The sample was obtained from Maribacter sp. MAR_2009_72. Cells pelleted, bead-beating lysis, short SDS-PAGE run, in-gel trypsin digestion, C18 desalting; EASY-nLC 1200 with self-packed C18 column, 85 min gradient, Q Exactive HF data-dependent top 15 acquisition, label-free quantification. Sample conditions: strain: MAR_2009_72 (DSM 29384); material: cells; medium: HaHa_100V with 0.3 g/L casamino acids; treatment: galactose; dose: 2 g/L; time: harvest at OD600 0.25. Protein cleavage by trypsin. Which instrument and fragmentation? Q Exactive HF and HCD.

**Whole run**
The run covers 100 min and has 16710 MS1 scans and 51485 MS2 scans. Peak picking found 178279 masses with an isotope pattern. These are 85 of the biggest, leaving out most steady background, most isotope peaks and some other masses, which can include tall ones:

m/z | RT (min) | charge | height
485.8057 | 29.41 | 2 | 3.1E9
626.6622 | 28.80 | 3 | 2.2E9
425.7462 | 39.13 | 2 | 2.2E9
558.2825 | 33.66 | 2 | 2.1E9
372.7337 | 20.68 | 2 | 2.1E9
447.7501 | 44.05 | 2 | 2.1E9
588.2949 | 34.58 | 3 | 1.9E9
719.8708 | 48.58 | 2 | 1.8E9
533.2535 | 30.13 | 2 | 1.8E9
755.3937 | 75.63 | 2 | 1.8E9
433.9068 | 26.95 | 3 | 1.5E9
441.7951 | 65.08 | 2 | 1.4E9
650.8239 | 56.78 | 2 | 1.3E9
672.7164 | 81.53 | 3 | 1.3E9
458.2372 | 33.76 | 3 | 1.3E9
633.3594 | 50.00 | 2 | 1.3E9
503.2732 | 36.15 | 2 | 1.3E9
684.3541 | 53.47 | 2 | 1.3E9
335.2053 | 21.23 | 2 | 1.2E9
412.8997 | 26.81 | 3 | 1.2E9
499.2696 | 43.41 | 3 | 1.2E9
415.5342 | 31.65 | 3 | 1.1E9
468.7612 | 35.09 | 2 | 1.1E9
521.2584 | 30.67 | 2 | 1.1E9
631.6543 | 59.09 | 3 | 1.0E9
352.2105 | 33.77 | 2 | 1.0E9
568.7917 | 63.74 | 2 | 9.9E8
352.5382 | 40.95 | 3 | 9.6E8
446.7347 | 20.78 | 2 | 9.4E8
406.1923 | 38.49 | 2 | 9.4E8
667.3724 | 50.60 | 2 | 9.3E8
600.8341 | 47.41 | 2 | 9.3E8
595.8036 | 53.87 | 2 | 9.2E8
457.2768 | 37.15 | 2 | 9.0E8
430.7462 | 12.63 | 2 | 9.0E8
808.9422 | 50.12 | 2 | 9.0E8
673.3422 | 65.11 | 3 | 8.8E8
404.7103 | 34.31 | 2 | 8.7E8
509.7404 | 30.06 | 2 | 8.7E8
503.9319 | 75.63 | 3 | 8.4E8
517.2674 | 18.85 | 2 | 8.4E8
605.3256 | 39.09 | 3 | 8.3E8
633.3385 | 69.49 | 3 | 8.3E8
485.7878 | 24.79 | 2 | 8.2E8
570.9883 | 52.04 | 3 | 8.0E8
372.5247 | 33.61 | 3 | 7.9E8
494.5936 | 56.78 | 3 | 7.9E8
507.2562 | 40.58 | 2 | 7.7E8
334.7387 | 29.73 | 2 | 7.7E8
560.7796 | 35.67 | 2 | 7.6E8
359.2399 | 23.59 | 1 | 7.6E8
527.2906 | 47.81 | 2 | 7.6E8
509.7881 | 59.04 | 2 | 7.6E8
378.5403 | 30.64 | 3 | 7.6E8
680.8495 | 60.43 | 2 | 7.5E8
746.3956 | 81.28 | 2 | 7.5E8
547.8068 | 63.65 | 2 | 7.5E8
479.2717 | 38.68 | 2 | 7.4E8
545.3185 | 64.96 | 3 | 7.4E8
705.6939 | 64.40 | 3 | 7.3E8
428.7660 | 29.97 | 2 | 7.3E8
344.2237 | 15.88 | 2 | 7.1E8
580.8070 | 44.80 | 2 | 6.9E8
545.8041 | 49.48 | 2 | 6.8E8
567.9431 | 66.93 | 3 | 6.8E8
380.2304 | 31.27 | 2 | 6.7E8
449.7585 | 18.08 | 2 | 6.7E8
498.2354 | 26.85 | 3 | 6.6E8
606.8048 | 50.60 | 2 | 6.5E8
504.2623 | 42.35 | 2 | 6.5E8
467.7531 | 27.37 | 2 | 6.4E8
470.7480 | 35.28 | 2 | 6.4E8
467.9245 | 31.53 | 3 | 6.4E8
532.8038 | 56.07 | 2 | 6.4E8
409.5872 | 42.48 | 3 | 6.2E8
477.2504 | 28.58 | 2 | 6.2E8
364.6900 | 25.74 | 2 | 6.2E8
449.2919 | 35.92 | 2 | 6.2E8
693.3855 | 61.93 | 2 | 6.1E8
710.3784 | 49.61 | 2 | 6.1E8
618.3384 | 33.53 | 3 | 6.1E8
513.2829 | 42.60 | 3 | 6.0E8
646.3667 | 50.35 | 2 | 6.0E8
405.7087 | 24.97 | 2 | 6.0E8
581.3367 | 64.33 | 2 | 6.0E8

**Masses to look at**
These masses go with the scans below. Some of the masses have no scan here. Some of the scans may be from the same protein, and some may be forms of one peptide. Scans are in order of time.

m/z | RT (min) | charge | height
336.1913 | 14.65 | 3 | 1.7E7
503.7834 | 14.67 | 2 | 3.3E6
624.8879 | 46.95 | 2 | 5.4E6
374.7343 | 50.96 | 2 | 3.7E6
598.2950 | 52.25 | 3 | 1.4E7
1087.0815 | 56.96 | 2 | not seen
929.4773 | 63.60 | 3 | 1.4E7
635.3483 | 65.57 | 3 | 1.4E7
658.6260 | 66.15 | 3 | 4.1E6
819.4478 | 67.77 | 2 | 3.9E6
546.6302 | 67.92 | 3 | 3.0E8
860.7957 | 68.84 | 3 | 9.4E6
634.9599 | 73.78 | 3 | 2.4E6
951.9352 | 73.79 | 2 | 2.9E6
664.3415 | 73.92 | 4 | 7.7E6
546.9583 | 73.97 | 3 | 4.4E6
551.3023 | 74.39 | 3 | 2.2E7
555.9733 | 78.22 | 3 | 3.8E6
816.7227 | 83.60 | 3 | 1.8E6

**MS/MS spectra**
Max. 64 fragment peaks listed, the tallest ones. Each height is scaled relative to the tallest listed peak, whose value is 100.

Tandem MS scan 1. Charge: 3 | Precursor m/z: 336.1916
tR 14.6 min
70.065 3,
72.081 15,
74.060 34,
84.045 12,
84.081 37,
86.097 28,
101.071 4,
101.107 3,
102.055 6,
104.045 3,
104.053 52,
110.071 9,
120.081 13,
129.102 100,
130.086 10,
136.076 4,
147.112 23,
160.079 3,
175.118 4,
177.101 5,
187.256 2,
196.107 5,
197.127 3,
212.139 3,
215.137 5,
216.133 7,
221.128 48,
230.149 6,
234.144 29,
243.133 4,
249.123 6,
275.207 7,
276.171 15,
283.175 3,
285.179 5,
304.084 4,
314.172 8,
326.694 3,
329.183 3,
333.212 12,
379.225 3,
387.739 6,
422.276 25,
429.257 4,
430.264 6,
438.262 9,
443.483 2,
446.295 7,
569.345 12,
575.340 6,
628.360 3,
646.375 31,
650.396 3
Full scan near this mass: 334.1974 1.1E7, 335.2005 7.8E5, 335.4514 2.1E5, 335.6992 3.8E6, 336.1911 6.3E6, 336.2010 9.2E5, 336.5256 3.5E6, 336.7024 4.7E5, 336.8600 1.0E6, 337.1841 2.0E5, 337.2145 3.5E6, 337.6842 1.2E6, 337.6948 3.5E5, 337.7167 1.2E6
Ranked matches:
#1 MTKAEIVSK | 99%
Source protein: DNA-binding protein HU-beta (SAMN05192540_0850, A0A1H4KAZ0, Maribacter dokdonensis)
Peak labels:
* 72.081 = imm. V
* 74.060 = y1 2+
* 84.045 = imm. E-H2O
* 84.081 = imm. K-NH3
* 86.097 = imm. L/I
* 101.107 = imm. K
* 102.055 = imm. E
* 104.053 = imm. M
* 129.102 = y1-H2O
* 130.086 = y1-NH3
* 147.112 = y1
* 212.139 = int. TK-H2O
* 215.137 = y4-NH3 2+
* 216.133 = y2-H2O
* 230.149 = int. TK
* 234.144 = y2
* 243.133 = int. EI
* 314.172 = int. AEI
* 329.183 = int. KAE
* 333.212 = y3
* 379.225 = y7-NH3 2+
* 387.739 = y7 2+
* 429.257 = y8-H2O 2+
* 438.262 = y8 2+
* 446.295 = y4
* 575.340 = y5
* 628.360 = y6-H2O
* 646.375 = y6

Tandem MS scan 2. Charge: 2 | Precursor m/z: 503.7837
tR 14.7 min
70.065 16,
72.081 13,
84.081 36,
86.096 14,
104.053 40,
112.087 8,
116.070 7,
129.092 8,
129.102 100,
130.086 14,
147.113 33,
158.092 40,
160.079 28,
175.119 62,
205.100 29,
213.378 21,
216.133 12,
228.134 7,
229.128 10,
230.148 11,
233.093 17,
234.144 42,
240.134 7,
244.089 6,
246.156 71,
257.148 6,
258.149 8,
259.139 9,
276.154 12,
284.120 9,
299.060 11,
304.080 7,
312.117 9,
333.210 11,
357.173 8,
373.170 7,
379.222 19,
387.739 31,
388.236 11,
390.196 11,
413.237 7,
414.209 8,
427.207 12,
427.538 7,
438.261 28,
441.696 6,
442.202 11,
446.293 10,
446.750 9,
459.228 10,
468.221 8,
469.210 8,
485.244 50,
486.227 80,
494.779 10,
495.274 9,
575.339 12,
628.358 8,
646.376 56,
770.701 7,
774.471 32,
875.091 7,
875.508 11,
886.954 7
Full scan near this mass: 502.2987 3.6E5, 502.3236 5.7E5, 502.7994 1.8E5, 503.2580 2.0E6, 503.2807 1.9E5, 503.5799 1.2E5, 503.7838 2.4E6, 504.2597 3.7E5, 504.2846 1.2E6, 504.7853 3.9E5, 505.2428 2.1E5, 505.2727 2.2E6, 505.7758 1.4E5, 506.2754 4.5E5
The same neutral mass as scan 1, at another charge and at about the same time. The peaks in common include that scan's y1, y2, y3, y4, y5, y6, y7 2+ and y8 2+.
Ranked matches:
#1 MTKAEIVSK | 99%
Source protein: DNA-binding protein HU-beta (SAMN05192540_0850, A0A1H4KAZ0, Maribacter dokdonensis)
Peak labels:
* 72.081 = imm. V
* 84.081 = imm. K-NH3
* 86.096 = imm. L/I
* 104.053 = imm. M
* 129.102 = y1-H2O
* 130.086 = y1-NH3
* 147.113 = y1
* 205.100 = a2
* 216.133 = y2-H2O
* 233.093 = b2
* 234.144 = y2
* 333.210 = y3
* 379.222 = y7-NH3 2+
* 387.739 = y7 2+
* 413.237 = int. AEIV
* 414.209 = b4-H2O
* 438.261 = y8 2+
* 446.293 = y4
* 494.779 = parent-H2O 2+
* 495.274 = parent-NH3 2+
* 575.339 = y5
* 628.358 = y6-H2O
* 646.376 = y6
* 774.471 = y7
* 875.508 = y8

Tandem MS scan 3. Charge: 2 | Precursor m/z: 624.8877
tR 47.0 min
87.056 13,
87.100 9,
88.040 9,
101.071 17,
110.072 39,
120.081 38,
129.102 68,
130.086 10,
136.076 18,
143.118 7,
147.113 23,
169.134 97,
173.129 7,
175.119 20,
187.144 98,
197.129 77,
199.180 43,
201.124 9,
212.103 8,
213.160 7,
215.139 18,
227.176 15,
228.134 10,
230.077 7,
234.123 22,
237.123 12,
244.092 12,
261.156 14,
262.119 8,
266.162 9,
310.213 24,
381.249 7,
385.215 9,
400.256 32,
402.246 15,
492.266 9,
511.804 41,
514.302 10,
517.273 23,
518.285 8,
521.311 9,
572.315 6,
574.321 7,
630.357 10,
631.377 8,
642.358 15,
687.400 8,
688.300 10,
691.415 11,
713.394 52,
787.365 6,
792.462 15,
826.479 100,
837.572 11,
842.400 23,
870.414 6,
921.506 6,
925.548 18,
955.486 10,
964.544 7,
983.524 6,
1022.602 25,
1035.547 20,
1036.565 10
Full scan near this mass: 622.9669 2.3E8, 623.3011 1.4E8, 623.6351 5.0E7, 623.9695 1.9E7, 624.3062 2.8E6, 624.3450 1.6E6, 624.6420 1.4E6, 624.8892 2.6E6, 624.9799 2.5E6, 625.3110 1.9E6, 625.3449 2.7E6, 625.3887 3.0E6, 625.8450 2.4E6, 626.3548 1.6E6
Ranked matches:
#1 LLPVLAQNPGVK | 99%
Source protein: OmpA family protein (SAMN05192545_1869, A0ABY0UHH1, Maribacter dokdonensis)
Peak labels:
* 87.056 = imm. N
* 101.071 = imm. Q
* 129.102 = y1-H2O
* 130.086 = y1-NH3
* 147.113 = y1
* 199.180 = a2
* 227.176 = b2
* 310.213 = int. LPV
* 381.249 = int. PVLA
* 400.256 = y4
* 511.804 = y10 2+
* 514.302 = y5
* 642.358 = y6
* 713.394 = y7
* 826.479 = y8
* 925.548 = y9
* 1022.602 = y10
Apparently also in the isolation window: TINETGLFINK (2+), giving b2 215.139, y2 261.156, y4 521.311, y6 691.415, y7 792.462, y8 921.506, y9 1035.547

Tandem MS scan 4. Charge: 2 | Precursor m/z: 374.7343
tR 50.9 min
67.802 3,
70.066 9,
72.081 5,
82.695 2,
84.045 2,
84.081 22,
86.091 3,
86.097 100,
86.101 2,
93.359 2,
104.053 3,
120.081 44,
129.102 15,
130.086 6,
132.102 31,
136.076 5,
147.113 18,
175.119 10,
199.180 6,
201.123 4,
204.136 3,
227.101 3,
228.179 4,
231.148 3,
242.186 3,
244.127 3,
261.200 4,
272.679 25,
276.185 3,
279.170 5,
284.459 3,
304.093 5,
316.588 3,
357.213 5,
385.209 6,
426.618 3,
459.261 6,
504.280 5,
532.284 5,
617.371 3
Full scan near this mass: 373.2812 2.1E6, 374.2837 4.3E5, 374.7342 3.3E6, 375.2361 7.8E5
Ranked matches: not identified

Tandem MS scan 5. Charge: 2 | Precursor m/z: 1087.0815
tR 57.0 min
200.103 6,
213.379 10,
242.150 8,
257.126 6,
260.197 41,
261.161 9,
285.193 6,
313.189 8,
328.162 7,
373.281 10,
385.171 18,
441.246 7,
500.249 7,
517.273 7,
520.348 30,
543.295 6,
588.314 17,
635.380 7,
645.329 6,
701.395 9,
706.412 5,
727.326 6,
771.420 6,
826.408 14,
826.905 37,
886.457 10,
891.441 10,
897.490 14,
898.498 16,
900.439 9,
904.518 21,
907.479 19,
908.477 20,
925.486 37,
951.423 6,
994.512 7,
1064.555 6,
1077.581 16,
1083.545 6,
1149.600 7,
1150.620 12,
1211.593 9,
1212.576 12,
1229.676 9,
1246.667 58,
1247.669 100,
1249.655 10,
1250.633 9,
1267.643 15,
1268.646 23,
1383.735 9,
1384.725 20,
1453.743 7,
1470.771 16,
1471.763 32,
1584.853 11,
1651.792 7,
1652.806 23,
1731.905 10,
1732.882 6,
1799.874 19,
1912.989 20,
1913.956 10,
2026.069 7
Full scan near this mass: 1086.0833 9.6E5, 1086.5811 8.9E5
Ranked matches: no confident match

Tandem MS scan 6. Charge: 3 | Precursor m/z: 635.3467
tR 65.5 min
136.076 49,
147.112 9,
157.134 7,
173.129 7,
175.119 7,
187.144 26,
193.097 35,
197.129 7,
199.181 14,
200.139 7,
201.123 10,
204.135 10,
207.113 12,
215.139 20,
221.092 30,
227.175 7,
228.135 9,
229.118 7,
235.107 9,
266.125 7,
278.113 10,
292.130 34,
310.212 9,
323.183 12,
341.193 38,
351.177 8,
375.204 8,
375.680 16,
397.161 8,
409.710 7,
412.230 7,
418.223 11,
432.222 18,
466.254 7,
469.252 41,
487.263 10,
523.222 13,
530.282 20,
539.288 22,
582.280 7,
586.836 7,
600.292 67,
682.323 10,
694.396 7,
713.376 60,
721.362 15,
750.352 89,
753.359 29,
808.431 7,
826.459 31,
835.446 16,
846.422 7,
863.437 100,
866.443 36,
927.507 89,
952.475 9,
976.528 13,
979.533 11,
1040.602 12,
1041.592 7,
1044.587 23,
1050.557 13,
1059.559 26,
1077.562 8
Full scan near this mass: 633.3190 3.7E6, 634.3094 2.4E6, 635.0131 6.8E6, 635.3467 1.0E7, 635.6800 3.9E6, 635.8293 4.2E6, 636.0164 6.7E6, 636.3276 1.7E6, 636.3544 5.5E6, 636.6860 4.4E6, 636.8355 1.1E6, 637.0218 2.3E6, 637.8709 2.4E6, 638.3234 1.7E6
Ranked matches: not identified

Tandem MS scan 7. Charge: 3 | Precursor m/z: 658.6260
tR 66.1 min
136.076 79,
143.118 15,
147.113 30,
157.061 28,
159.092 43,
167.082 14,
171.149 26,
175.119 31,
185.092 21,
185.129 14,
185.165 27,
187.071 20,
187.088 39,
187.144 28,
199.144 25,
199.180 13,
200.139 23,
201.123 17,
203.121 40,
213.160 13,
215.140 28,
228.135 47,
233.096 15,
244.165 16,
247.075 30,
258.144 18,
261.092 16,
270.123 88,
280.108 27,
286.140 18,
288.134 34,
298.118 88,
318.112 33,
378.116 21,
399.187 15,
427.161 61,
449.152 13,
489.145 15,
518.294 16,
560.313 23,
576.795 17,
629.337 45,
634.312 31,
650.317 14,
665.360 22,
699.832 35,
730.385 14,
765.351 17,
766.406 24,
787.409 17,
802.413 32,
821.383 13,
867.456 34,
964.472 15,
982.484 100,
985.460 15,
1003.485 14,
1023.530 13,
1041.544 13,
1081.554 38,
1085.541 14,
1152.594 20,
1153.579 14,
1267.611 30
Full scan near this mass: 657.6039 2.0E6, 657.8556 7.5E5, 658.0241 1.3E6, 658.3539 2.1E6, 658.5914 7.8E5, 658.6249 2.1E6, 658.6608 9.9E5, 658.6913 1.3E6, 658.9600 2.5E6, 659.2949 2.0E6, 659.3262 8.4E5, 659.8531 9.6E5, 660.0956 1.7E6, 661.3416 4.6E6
Ranked matches:
#1 EWEMMDAVDTTFNKEK | 99%
Peak labels:
* 147.113 = y1
* 159.092 = imm. W
* 258.144 = y2-H2O
* 286.140 = int. DAV
* 288.134 = a2
* 298.118 = b2-H2O
* 318.112 = int. MDA
* 378.116 = int. MMD
* 427.161 = b3-H2O
* 449.152 = int. MMDA
* 518.294 = y4
* 576.795 = y10 2+
* 634.312 = y11 2+
* 665.360 = y5
* 699.832 = y12 2+
* 765.351 = y13 2+
* 766.406 = y6
* 867.456 = y7
* 964.472 = y8-H2O
* 982.484 = y8
* 1081.554 = y9
* 1152.594 = y10
* 1267.611 = y11

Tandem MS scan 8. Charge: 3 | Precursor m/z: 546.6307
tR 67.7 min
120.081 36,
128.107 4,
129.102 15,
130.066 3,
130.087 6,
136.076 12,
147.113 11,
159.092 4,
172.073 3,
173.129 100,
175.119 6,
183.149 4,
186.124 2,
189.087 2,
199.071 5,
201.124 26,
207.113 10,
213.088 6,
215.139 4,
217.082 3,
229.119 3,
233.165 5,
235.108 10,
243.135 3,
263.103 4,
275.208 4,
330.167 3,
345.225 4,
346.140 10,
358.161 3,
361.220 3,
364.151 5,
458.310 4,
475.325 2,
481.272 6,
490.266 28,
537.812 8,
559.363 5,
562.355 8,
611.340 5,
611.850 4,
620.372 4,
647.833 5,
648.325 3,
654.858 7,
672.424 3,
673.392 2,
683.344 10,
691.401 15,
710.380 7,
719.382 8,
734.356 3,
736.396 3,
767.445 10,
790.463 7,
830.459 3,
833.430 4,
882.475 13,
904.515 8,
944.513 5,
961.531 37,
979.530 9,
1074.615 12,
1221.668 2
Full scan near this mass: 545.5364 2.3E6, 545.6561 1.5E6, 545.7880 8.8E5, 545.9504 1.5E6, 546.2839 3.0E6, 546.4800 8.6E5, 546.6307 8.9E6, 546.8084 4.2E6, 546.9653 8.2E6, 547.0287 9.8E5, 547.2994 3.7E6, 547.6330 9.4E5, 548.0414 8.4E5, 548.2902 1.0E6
Ranked matches:
#1 SLESFLGNVESSLKK | 99%
Peak labels:
* 120.081 = imm. F
* 129.102 = y1-H2O
* 130.087 = y1-NH3
* 147.113 = y1
* 172.073 = int. GN
* 173.129 = a2
* 189.087 = int. ES-CO
* 199.071 = int. ES-H2O
* 201.124 = b2
* 207.113 = int. SF-CO
* 215.139 = int. LE-CO
* 217.082 = int. ES
* 229.119 = int. VE
* 235.108 = int. SF
* 243.135 = int. LE
* 275.208 = y2
* 330.167 = b3
* 346.140 = int. ESF-H2O
* 364.151 = int. ESF
* 475.325 = y4
* 481.272 = y9 2+
* 537.812 = y10 2+
* 562.355 = y5
* 611.340 = y11 2+
* 654.858 = y12 2+
* 673.392 = y6-H2O
* 691.401 = y6
* 710.380 = y13-H2O 2+
* 719.382 = y13 2+
* 790.463 = y7
* 904.515 = y8
* 944.513 = y9-NH3
* 961.531 = y9
* 1074.615 = y10
* 1221.668 = y11
Apparently also in the isolation window: IPDFGGFLVK (2+), giving y6 620.372, b7 734.356, y7 767.445, y8 882.475, y9 979.530

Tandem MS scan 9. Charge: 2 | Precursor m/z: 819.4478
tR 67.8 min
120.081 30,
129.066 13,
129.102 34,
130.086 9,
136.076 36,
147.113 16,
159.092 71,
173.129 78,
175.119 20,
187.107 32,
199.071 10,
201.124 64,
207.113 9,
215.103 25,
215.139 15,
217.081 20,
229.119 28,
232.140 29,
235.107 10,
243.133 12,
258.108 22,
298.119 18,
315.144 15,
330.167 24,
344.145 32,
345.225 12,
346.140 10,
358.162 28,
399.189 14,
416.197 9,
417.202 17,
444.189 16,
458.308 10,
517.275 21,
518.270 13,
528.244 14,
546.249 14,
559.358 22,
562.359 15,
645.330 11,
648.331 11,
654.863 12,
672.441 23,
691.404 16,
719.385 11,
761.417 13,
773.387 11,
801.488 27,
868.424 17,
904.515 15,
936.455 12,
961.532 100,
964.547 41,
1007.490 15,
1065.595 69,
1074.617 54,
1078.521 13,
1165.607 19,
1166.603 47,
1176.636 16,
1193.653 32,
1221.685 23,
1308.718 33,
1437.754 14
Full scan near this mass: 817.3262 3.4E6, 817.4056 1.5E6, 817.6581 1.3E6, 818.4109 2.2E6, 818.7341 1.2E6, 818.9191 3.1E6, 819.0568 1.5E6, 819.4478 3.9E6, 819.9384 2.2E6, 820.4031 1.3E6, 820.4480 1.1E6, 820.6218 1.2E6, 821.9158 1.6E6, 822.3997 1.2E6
Same neutral mass as scan 8, in a different charge state and at about the same time. Recurring here: scan 8's y5, y6, y8, y9, y10, y11, y12 2+ and y13 2+.
Ranked matches:
#1 SLESFLGNVESSLKK | 90%
Peak labels:
* 120.081 = imm. F
* 129.102 = y1-H2O
* 130.086 = y1-NH3
* 147.113 = y1
* 173.129 = a2
* 201.124 = b2
* 330.167 = b3
* 399.189 = b4-H2O
* 417.202 = b4
* 562.359 = y5
* 654.863 = y12 2+
* 691.404 = y6
* 719.385 = y13 2+
* 904.515 = y8
* 961.532 = y9
* 1074.617 = y10
* 1221.685 = y11
* 1308.718 = y12
* 1437.754 = y13

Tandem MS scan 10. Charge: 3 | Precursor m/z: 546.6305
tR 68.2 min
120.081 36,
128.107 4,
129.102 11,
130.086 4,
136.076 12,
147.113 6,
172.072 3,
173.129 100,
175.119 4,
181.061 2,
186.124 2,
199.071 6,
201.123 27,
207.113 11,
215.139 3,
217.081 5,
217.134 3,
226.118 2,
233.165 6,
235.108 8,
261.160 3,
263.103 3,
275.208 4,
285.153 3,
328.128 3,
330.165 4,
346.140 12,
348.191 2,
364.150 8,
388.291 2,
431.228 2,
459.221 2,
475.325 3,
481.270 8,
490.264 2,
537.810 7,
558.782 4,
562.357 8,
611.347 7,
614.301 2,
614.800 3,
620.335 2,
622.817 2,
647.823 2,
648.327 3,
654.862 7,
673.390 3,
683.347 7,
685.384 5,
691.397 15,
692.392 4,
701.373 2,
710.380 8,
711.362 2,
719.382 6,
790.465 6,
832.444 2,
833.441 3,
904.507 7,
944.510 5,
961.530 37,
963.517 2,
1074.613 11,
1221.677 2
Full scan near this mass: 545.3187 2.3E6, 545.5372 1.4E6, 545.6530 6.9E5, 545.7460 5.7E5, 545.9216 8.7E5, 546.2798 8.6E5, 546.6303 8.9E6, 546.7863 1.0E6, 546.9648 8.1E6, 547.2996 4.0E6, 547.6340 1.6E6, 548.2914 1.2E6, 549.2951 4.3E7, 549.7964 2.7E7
The same precursor as scan 8. Recurring here: that scan's y9, y9 2+, y10, y10 2+, y11, y11 2+, y12 2+ and y13 2+.
Ranked matches:
#1 SLESFLGNVESSLKK | 99%
Peak labels:
* 120.081 = imm. F
* 129.102 = y1-H2O
* 130.086 = y1-NH3
* 147.113 = y1
* 172.072 = int. GN
* 173.129 = a2
* 199.071 = int. ES-H2O
* 201.123 = b2
* 207.113 = int. SF-CO
* 217.081 = int. ES
* 233.165 = int. FL-CO
* 235.108 = int. SF
* 261.160 = int. FL
* 275.208 = y2
* 285.153 = int. LGN
* 330.165 = b3
* 346.140 = int. ESF-H2O
* 348.191 = int. SFL
* 364.150 = int. ESF
* 388.291 = y3
* 475.325 = y4
* 481.270 = y9 2+
* 537.810 = y10 2+
* 562.357 = y5
* 611.347 = y11 2+
* 654.862 = y12 2+
* 673.390 = y6-H2O
* 691.397 = y6
* 710.380 = y13-H2O 2+
* 719.382 = y13 2+
* 790.465 = y7
* 904.507 = y8
* 944.510 = y9-NH3
* 961.530 = y9
* 1074.613 = y10
* 1221.677 = y11

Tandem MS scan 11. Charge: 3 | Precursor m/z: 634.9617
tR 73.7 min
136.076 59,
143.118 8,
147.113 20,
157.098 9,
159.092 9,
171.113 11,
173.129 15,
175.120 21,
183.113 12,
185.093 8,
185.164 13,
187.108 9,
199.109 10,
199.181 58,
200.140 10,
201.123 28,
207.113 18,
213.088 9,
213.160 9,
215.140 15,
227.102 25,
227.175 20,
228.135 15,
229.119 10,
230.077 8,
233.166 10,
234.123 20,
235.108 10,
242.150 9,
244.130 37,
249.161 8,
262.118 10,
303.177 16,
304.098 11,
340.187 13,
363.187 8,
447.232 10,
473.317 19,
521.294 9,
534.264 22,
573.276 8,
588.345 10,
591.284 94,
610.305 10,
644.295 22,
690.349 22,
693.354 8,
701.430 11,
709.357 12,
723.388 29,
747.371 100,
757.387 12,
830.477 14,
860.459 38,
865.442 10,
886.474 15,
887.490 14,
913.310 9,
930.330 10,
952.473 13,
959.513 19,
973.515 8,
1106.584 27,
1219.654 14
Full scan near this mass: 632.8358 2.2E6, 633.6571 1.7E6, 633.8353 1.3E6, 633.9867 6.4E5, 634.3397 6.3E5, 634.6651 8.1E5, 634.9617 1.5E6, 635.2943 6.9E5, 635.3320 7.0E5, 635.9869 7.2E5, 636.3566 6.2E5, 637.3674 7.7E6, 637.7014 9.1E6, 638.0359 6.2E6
Ranked matches:
#1 NFGDMYDSIIGVGSANSR | 99%
Peak labels:
* 136.076 = imm. Y
* 175.120 = y1
* 234.123 = a2
* 244.130 = int. VGS
* 262.118 = b2
* 304.098 = int. GDM
* 447.232 = y4
* 534.264 = y5
* 573.276 = y6-H2O
* 591.284 = y6
* 690.349 = y7
* 747.371 = y8
* 860.459 = y9
* 913.310 = b8-NH3
* 930.330 = b8

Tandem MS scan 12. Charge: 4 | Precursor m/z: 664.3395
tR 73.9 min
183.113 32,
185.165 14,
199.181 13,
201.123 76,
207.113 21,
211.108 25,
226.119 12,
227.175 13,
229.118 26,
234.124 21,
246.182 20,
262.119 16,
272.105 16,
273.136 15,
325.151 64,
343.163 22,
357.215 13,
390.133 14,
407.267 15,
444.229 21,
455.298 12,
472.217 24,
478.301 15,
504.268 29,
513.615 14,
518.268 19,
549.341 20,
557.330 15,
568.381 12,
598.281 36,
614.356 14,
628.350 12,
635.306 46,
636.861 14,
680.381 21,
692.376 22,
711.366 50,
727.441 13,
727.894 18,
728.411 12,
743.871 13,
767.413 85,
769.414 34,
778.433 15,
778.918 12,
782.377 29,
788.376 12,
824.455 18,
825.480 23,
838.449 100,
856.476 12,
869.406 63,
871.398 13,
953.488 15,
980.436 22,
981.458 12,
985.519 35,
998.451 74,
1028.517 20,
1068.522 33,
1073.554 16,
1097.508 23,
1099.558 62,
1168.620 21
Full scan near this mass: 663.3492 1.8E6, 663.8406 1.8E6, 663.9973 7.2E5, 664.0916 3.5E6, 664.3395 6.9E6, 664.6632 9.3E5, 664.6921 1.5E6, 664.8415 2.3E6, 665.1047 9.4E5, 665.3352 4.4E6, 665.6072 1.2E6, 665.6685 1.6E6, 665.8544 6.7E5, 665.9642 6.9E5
Ranked matches:
#1 ISDKLGIEKGDVQATVESFMEEVK as its M+2 isotope | 98%
Source protein: DNA-binding protein HU-beta (SAMN05192540_0850, A0A1H4KAZ0, Maribacter dokdonensis)
Peak labels:
* 183.113 = b2-H2O
* 201.123 = b2
* 246.182 = y2
* 343.163 = int. DVQ
* 357.215 = y3-H2O
* 390.133 = int. MEE
* 504.268 = y4
* 557.330 = b5
* 614.356 = b6
* 628.350 = b12 2+
* 635.306 = y5
* 692.376 = b13 2+
* 727.441 = b7
* 727.894 = b14 2+
* 769.414 = b15-H2O 2+
* 778.433 = b15 2+
* 782.377 = y6
* 856.476 = b8
* 869.406 = y7
* 980.436 = y8-H2O
* 998.451 = y8
* 1097.508 = y9

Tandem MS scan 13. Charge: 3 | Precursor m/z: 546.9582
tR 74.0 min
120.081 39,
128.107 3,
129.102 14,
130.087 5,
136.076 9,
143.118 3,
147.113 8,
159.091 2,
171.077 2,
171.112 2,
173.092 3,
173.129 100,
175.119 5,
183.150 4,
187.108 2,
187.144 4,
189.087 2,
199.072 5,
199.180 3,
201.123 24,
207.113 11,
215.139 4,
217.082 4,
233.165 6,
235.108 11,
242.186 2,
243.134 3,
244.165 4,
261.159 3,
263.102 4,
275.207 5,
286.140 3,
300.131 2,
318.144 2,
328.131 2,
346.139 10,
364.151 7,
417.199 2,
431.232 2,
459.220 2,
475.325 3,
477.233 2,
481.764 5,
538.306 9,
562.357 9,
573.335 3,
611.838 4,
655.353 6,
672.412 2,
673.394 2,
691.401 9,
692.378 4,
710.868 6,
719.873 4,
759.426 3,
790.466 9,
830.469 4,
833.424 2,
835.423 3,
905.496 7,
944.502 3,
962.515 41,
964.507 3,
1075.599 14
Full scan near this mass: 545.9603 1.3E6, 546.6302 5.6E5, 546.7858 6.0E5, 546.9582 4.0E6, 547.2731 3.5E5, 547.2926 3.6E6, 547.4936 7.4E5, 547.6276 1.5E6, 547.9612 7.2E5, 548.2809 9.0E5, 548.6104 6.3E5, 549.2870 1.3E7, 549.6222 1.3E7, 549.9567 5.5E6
Relative to scan 9, the neutral mass is about 0.97 Da heavier. Recurring here: that scan's b2, b4, y1, y5 and y6. Moved by the same mass, divided by the ion's charge: that scan's y8 to 905.496, y9 to 962.515, y10 to 1075.599, y12 2+ to 655.353, y13 2+ to 719.873.
Ranked matches:
#1 SLESFLGN(deam)VESSLKK | 99%
Peak labels:
* 120.081 = imm. F
* 129.102 = y1-H2O
* 130.087 = y1-NH3
* 143.118 = int. LG-CO
* 147.113 = y1
* 171.112 = int. LG
* 173.129 = a2
* 189.087 = int. ES-CO
* 199.072 = int. ES-H2O
* 201.123 = b2
* 207.113 = int. SF-CO
* 215.139 = int. LE-CO
* 217.082 = int. ES
* 233.165 = int. FL-CO
* 235.108 = int. SF
* 242.186 = int. LK
* 243.134 = int. LE
* 261.159 = int. FL
* 275.207 = y2
* 286.140 = int. LGN(deam)
* 346.139 = int. ESF-H2O
* 364.151 = int. ESF
* 417.199 = b4
* 475.325 = y4
* 477.233 = int. LESF
* 481.764 = y9 2+
* 538.306 = y10 2+
* 562.357 = y5
* 611.838 = y11 2+
* 655.353 = y12 2+
* 673.394 = y6-H2O
* 691.401 = y6
* 710.868 = y13-H2O 2+
* 719.873 = y13 2+
* 790.466 = y7
* 905.496 = y8
* 944.502 = y9-H2O
* 962.515 = y9
* 1075.599 = y10

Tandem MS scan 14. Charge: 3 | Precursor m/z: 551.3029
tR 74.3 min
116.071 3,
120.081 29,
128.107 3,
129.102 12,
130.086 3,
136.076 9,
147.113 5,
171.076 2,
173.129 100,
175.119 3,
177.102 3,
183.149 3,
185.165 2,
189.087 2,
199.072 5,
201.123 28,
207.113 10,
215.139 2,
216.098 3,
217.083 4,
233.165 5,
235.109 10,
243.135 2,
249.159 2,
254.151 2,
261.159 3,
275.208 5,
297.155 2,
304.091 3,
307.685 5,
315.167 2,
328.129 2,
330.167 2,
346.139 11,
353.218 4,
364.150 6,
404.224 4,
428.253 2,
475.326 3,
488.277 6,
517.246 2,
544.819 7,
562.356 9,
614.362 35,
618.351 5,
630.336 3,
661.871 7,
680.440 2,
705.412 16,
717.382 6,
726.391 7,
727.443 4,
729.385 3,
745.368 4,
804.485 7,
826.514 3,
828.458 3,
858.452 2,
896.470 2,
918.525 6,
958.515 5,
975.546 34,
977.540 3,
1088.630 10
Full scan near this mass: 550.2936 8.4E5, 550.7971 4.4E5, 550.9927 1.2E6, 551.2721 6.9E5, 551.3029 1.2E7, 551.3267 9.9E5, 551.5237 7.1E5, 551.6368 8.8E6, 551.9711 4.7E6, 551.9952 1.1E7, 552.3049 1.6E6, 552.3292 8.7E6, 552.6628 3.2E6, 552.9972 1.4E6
Compared with scan 9, this peptide measures about 14.01 Da heavier. Shared peaks include scan 9's b2, b3, y1 and y5. Shifted by that mass, divided by the ion's charge: that scan's y6 to 705.412, y8 to 918.525, y9 to 975.546, y10 to 1088.630, y12 2+ to 661.871.
Ranked matches:
#1 SLESFLGNVE(me)SSLKK | 90%
Peak labels:
* 120.081 = imm. F
* 129.102 = y1-H2O
* 130.086 = y1-NH3
* 147.113 = y1
* 173.129 = a2
* 189.087 = int. ES-CO
* 199.072 = int. ES-H2O
* 201.123 = b2
* 207.113 = int. SF-CO
* 215.139 = int. LE-CO
* 217.083 = int. ES
* 233.165 = int. FL-CO
* 235.109 = int. SF
* 243.135 = int. LE
* 261.159 = int. FL
* 275.208 = y2
* 330.167 = b3
* 346.139 = int. ESF-H2O
* 364.150 = int. ESF
* 475.326 = y4
* 488.277 = y9 2+
* 544.819 = y10 2+
* 562.356 = y5
* 618.351 = y11 2+
* 661.871 = y12 2+
* 705.412 = y6
* 717.382 = y13-H2O 2+
* 726.391 = y13 2+
* 804.485 = y7
* 918.525 = y8
* 958.515 = y9-NH3
* 975.546 = y9
* 1088.630 = y10

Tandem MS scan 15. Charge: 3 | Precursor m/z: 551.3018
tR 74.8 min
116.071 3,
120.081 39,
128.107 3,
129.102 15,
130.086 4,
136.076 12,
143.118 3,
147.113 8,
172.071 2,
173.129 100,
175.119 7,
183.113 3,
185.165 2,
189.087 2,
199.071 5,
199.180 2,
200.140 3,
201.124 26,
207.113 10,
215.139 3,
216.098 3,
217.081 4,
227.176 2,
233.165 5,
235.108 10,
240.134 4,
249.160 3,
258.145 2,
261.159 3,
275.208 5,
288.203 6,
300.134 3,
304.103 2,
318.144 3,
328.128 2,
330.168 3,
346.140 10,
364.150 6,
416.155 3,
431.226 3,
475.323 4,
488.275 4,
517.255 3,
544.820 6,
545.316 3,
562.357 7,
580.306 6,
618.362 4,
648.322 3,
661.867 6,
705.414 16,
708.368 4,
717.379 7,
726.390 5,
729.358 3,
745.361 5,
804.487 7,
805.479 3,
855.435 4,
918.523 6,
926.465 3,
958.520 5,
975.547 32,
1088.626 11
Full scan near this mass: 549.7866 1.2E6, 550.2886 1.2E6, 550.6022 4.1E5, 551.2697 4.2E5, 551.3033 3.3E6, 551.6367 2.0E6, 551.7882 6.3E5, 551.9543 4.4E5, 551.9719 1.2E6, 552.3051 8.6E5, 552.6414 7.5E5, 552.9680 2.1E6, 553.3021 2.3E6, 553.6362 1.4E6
The same precursor as scan 14. Shared peaks include that scan's y8, y9, y9 2+, y10, y10 2+, y11 2+, y12 2+ and y13 2+.
Ranked matches:
#1 SLESFLGNVE(me)SSLKK | 90%
Peak labels:
* 120.081 = imm. F
* 129.102 = y1-H2O
* 130.086 = y1-NH3
* 147.113 = y1
* 172.071 = int. GN
* 173.129 = a2
* 183.113 = b2-H2O
* 189.087 = int. ES-CO
* 199.071 = int. ES-H2O
* 201.124 = b2
* 207.113 = int. SF-CO
* 217.081 = int. ES
* 233.165 = int. FL-CO
* 235.108 = int. SF
* 261.159 = int. FL
* 275.208 = y2
* 330.168 = b3
* 346.140 = int. ESF-H2O
* 364.150 = int. ESF
* 475.323 = y4
* 488.275 = y9 2+
* 544.820 = y10 2+
* 562.357 = y5
* 618.362 = y11 2+
* 661.867 = y12 2+
* 705.414 = y6
* 717.379 = y13-H2O 2+
* 726.390 = y13 2+
* 804.487 = y7
* 918.523 = y8
* 958.520 = y9-NH3
* 975.547 = y9
* 1088.626 = y10

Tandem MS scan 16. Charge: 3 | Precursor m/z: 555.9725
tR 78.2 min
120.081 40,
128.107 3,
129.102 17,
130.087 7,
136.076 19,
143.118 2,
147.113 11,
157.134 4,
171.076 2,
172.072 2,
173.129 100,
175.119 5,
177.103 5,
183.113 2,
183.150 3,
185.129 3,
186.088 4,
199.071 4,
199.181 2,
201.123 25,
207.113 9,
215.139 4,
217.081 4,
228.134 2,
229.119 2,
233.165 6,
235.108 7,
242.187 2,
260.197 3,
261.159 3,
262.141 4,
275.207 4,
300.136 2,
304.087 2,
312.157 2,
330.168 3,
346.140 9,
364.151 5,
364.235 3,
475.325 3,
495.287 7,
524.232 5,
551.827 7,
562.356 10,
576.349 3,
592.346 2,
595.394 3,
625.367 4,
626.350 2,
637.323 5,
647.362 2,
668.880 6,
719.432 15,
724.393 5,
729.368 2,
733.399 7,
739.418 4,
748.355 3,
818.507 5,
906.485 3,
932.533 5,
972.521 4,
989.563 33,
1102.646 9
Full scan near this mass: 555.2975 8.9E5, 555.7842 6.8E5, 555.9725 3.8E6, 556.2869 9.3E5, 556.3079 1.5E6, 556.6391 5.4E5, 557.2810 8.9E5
Ranked matches: not identified

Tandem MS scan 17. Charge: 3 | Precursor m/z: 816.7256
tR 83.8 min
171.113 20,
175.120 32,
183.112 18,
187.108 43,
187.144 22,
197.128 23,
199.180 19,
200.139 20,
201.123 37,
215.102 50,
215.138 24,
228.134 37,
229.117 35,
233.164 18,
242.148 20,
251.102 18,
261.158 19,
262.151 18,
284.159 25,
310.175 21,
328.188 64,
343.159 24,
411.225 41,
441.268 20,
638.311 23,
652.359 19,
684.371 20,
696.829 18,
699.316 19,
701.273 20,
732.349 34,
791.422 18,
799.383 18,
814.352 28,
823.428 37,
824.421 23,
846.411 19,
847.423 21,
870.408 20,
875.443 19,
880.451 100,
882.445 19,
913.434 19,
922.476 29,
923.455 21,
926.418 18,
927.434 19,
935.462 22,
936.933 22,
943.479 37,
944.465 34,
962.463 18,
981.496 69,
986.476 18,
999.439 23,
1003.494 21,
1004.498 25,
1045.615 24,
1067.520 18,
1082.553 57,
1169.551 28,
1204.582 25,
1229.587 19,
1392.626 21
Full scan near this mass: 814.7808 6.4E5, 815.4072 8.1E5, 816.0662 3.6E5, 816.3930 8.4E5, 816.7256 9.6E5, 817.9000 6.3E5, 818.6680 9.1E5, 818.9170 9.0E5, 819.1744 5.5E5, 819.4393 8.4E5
Ranked matches: unassigned
Several fragments fit a peptide of similar m/z: STINDWNIDASFTTGGNLQTYK (3+), giving y2 310.175, y3 411.225, y7 823.428, y8 880.451, y9 981.496, y10 1082.553

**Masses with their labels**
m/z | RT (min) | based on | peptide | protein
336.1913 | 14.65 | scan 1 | MTKAEIVSK | DNA-binding protein HU-beta (A0A1H4KAZ0)
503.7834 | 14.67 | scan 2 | MTKAEIVSK | DNA-binding protein HU-beta (A0A1H4KAZ0)
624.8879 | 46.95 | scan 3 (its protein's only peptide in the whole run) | LLPVLAQNPGVK | OmpA family protein (A0ABY0UHH1) (rests on one peptide)
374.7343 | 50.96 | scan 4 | unknown | -
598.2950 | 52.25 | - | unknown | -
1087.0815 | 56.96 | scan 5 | unknown | -
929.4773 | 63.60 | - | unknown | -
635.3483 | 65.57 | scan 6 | unknown | -
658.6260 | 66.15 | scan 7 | EWEMMDAVDTTFNKEK | -
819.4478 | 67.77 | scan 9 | SLESFLGNVESSLKK | -
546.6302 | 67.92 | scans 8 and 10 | SLESFLGNVESSLKK | -
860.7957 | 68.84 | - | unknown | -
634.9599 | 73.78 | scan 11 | NFGDMYDSIIGVGSANSR | -
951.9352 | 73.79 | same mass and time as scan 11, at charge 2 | NFGDMYDSIIGVGSANSR | -
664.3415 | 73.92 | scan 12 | ISDKLGIEKGDVQATVESFMEEVK as its M+2 isotope | DNA-binding protein HU-beta (A0A1H4KAZ0)
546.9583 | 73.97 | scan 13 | SLESFLGN(deam)VESSLKK | -
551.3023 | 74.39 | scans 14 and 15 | SLESFLGNVE(me)SSLKK | -
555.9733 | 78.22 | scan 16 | unknown | -
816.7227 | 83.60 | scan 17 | unknown | -

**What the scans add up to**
- Scans 1, 2 and 12: 2 peptides of DNA-binding protein HU-beta (SAMN05192540_0850, A0A1H4KAZ0, Maribacter dokdonensis). These scans cover residues 1-33 of its 96 residues.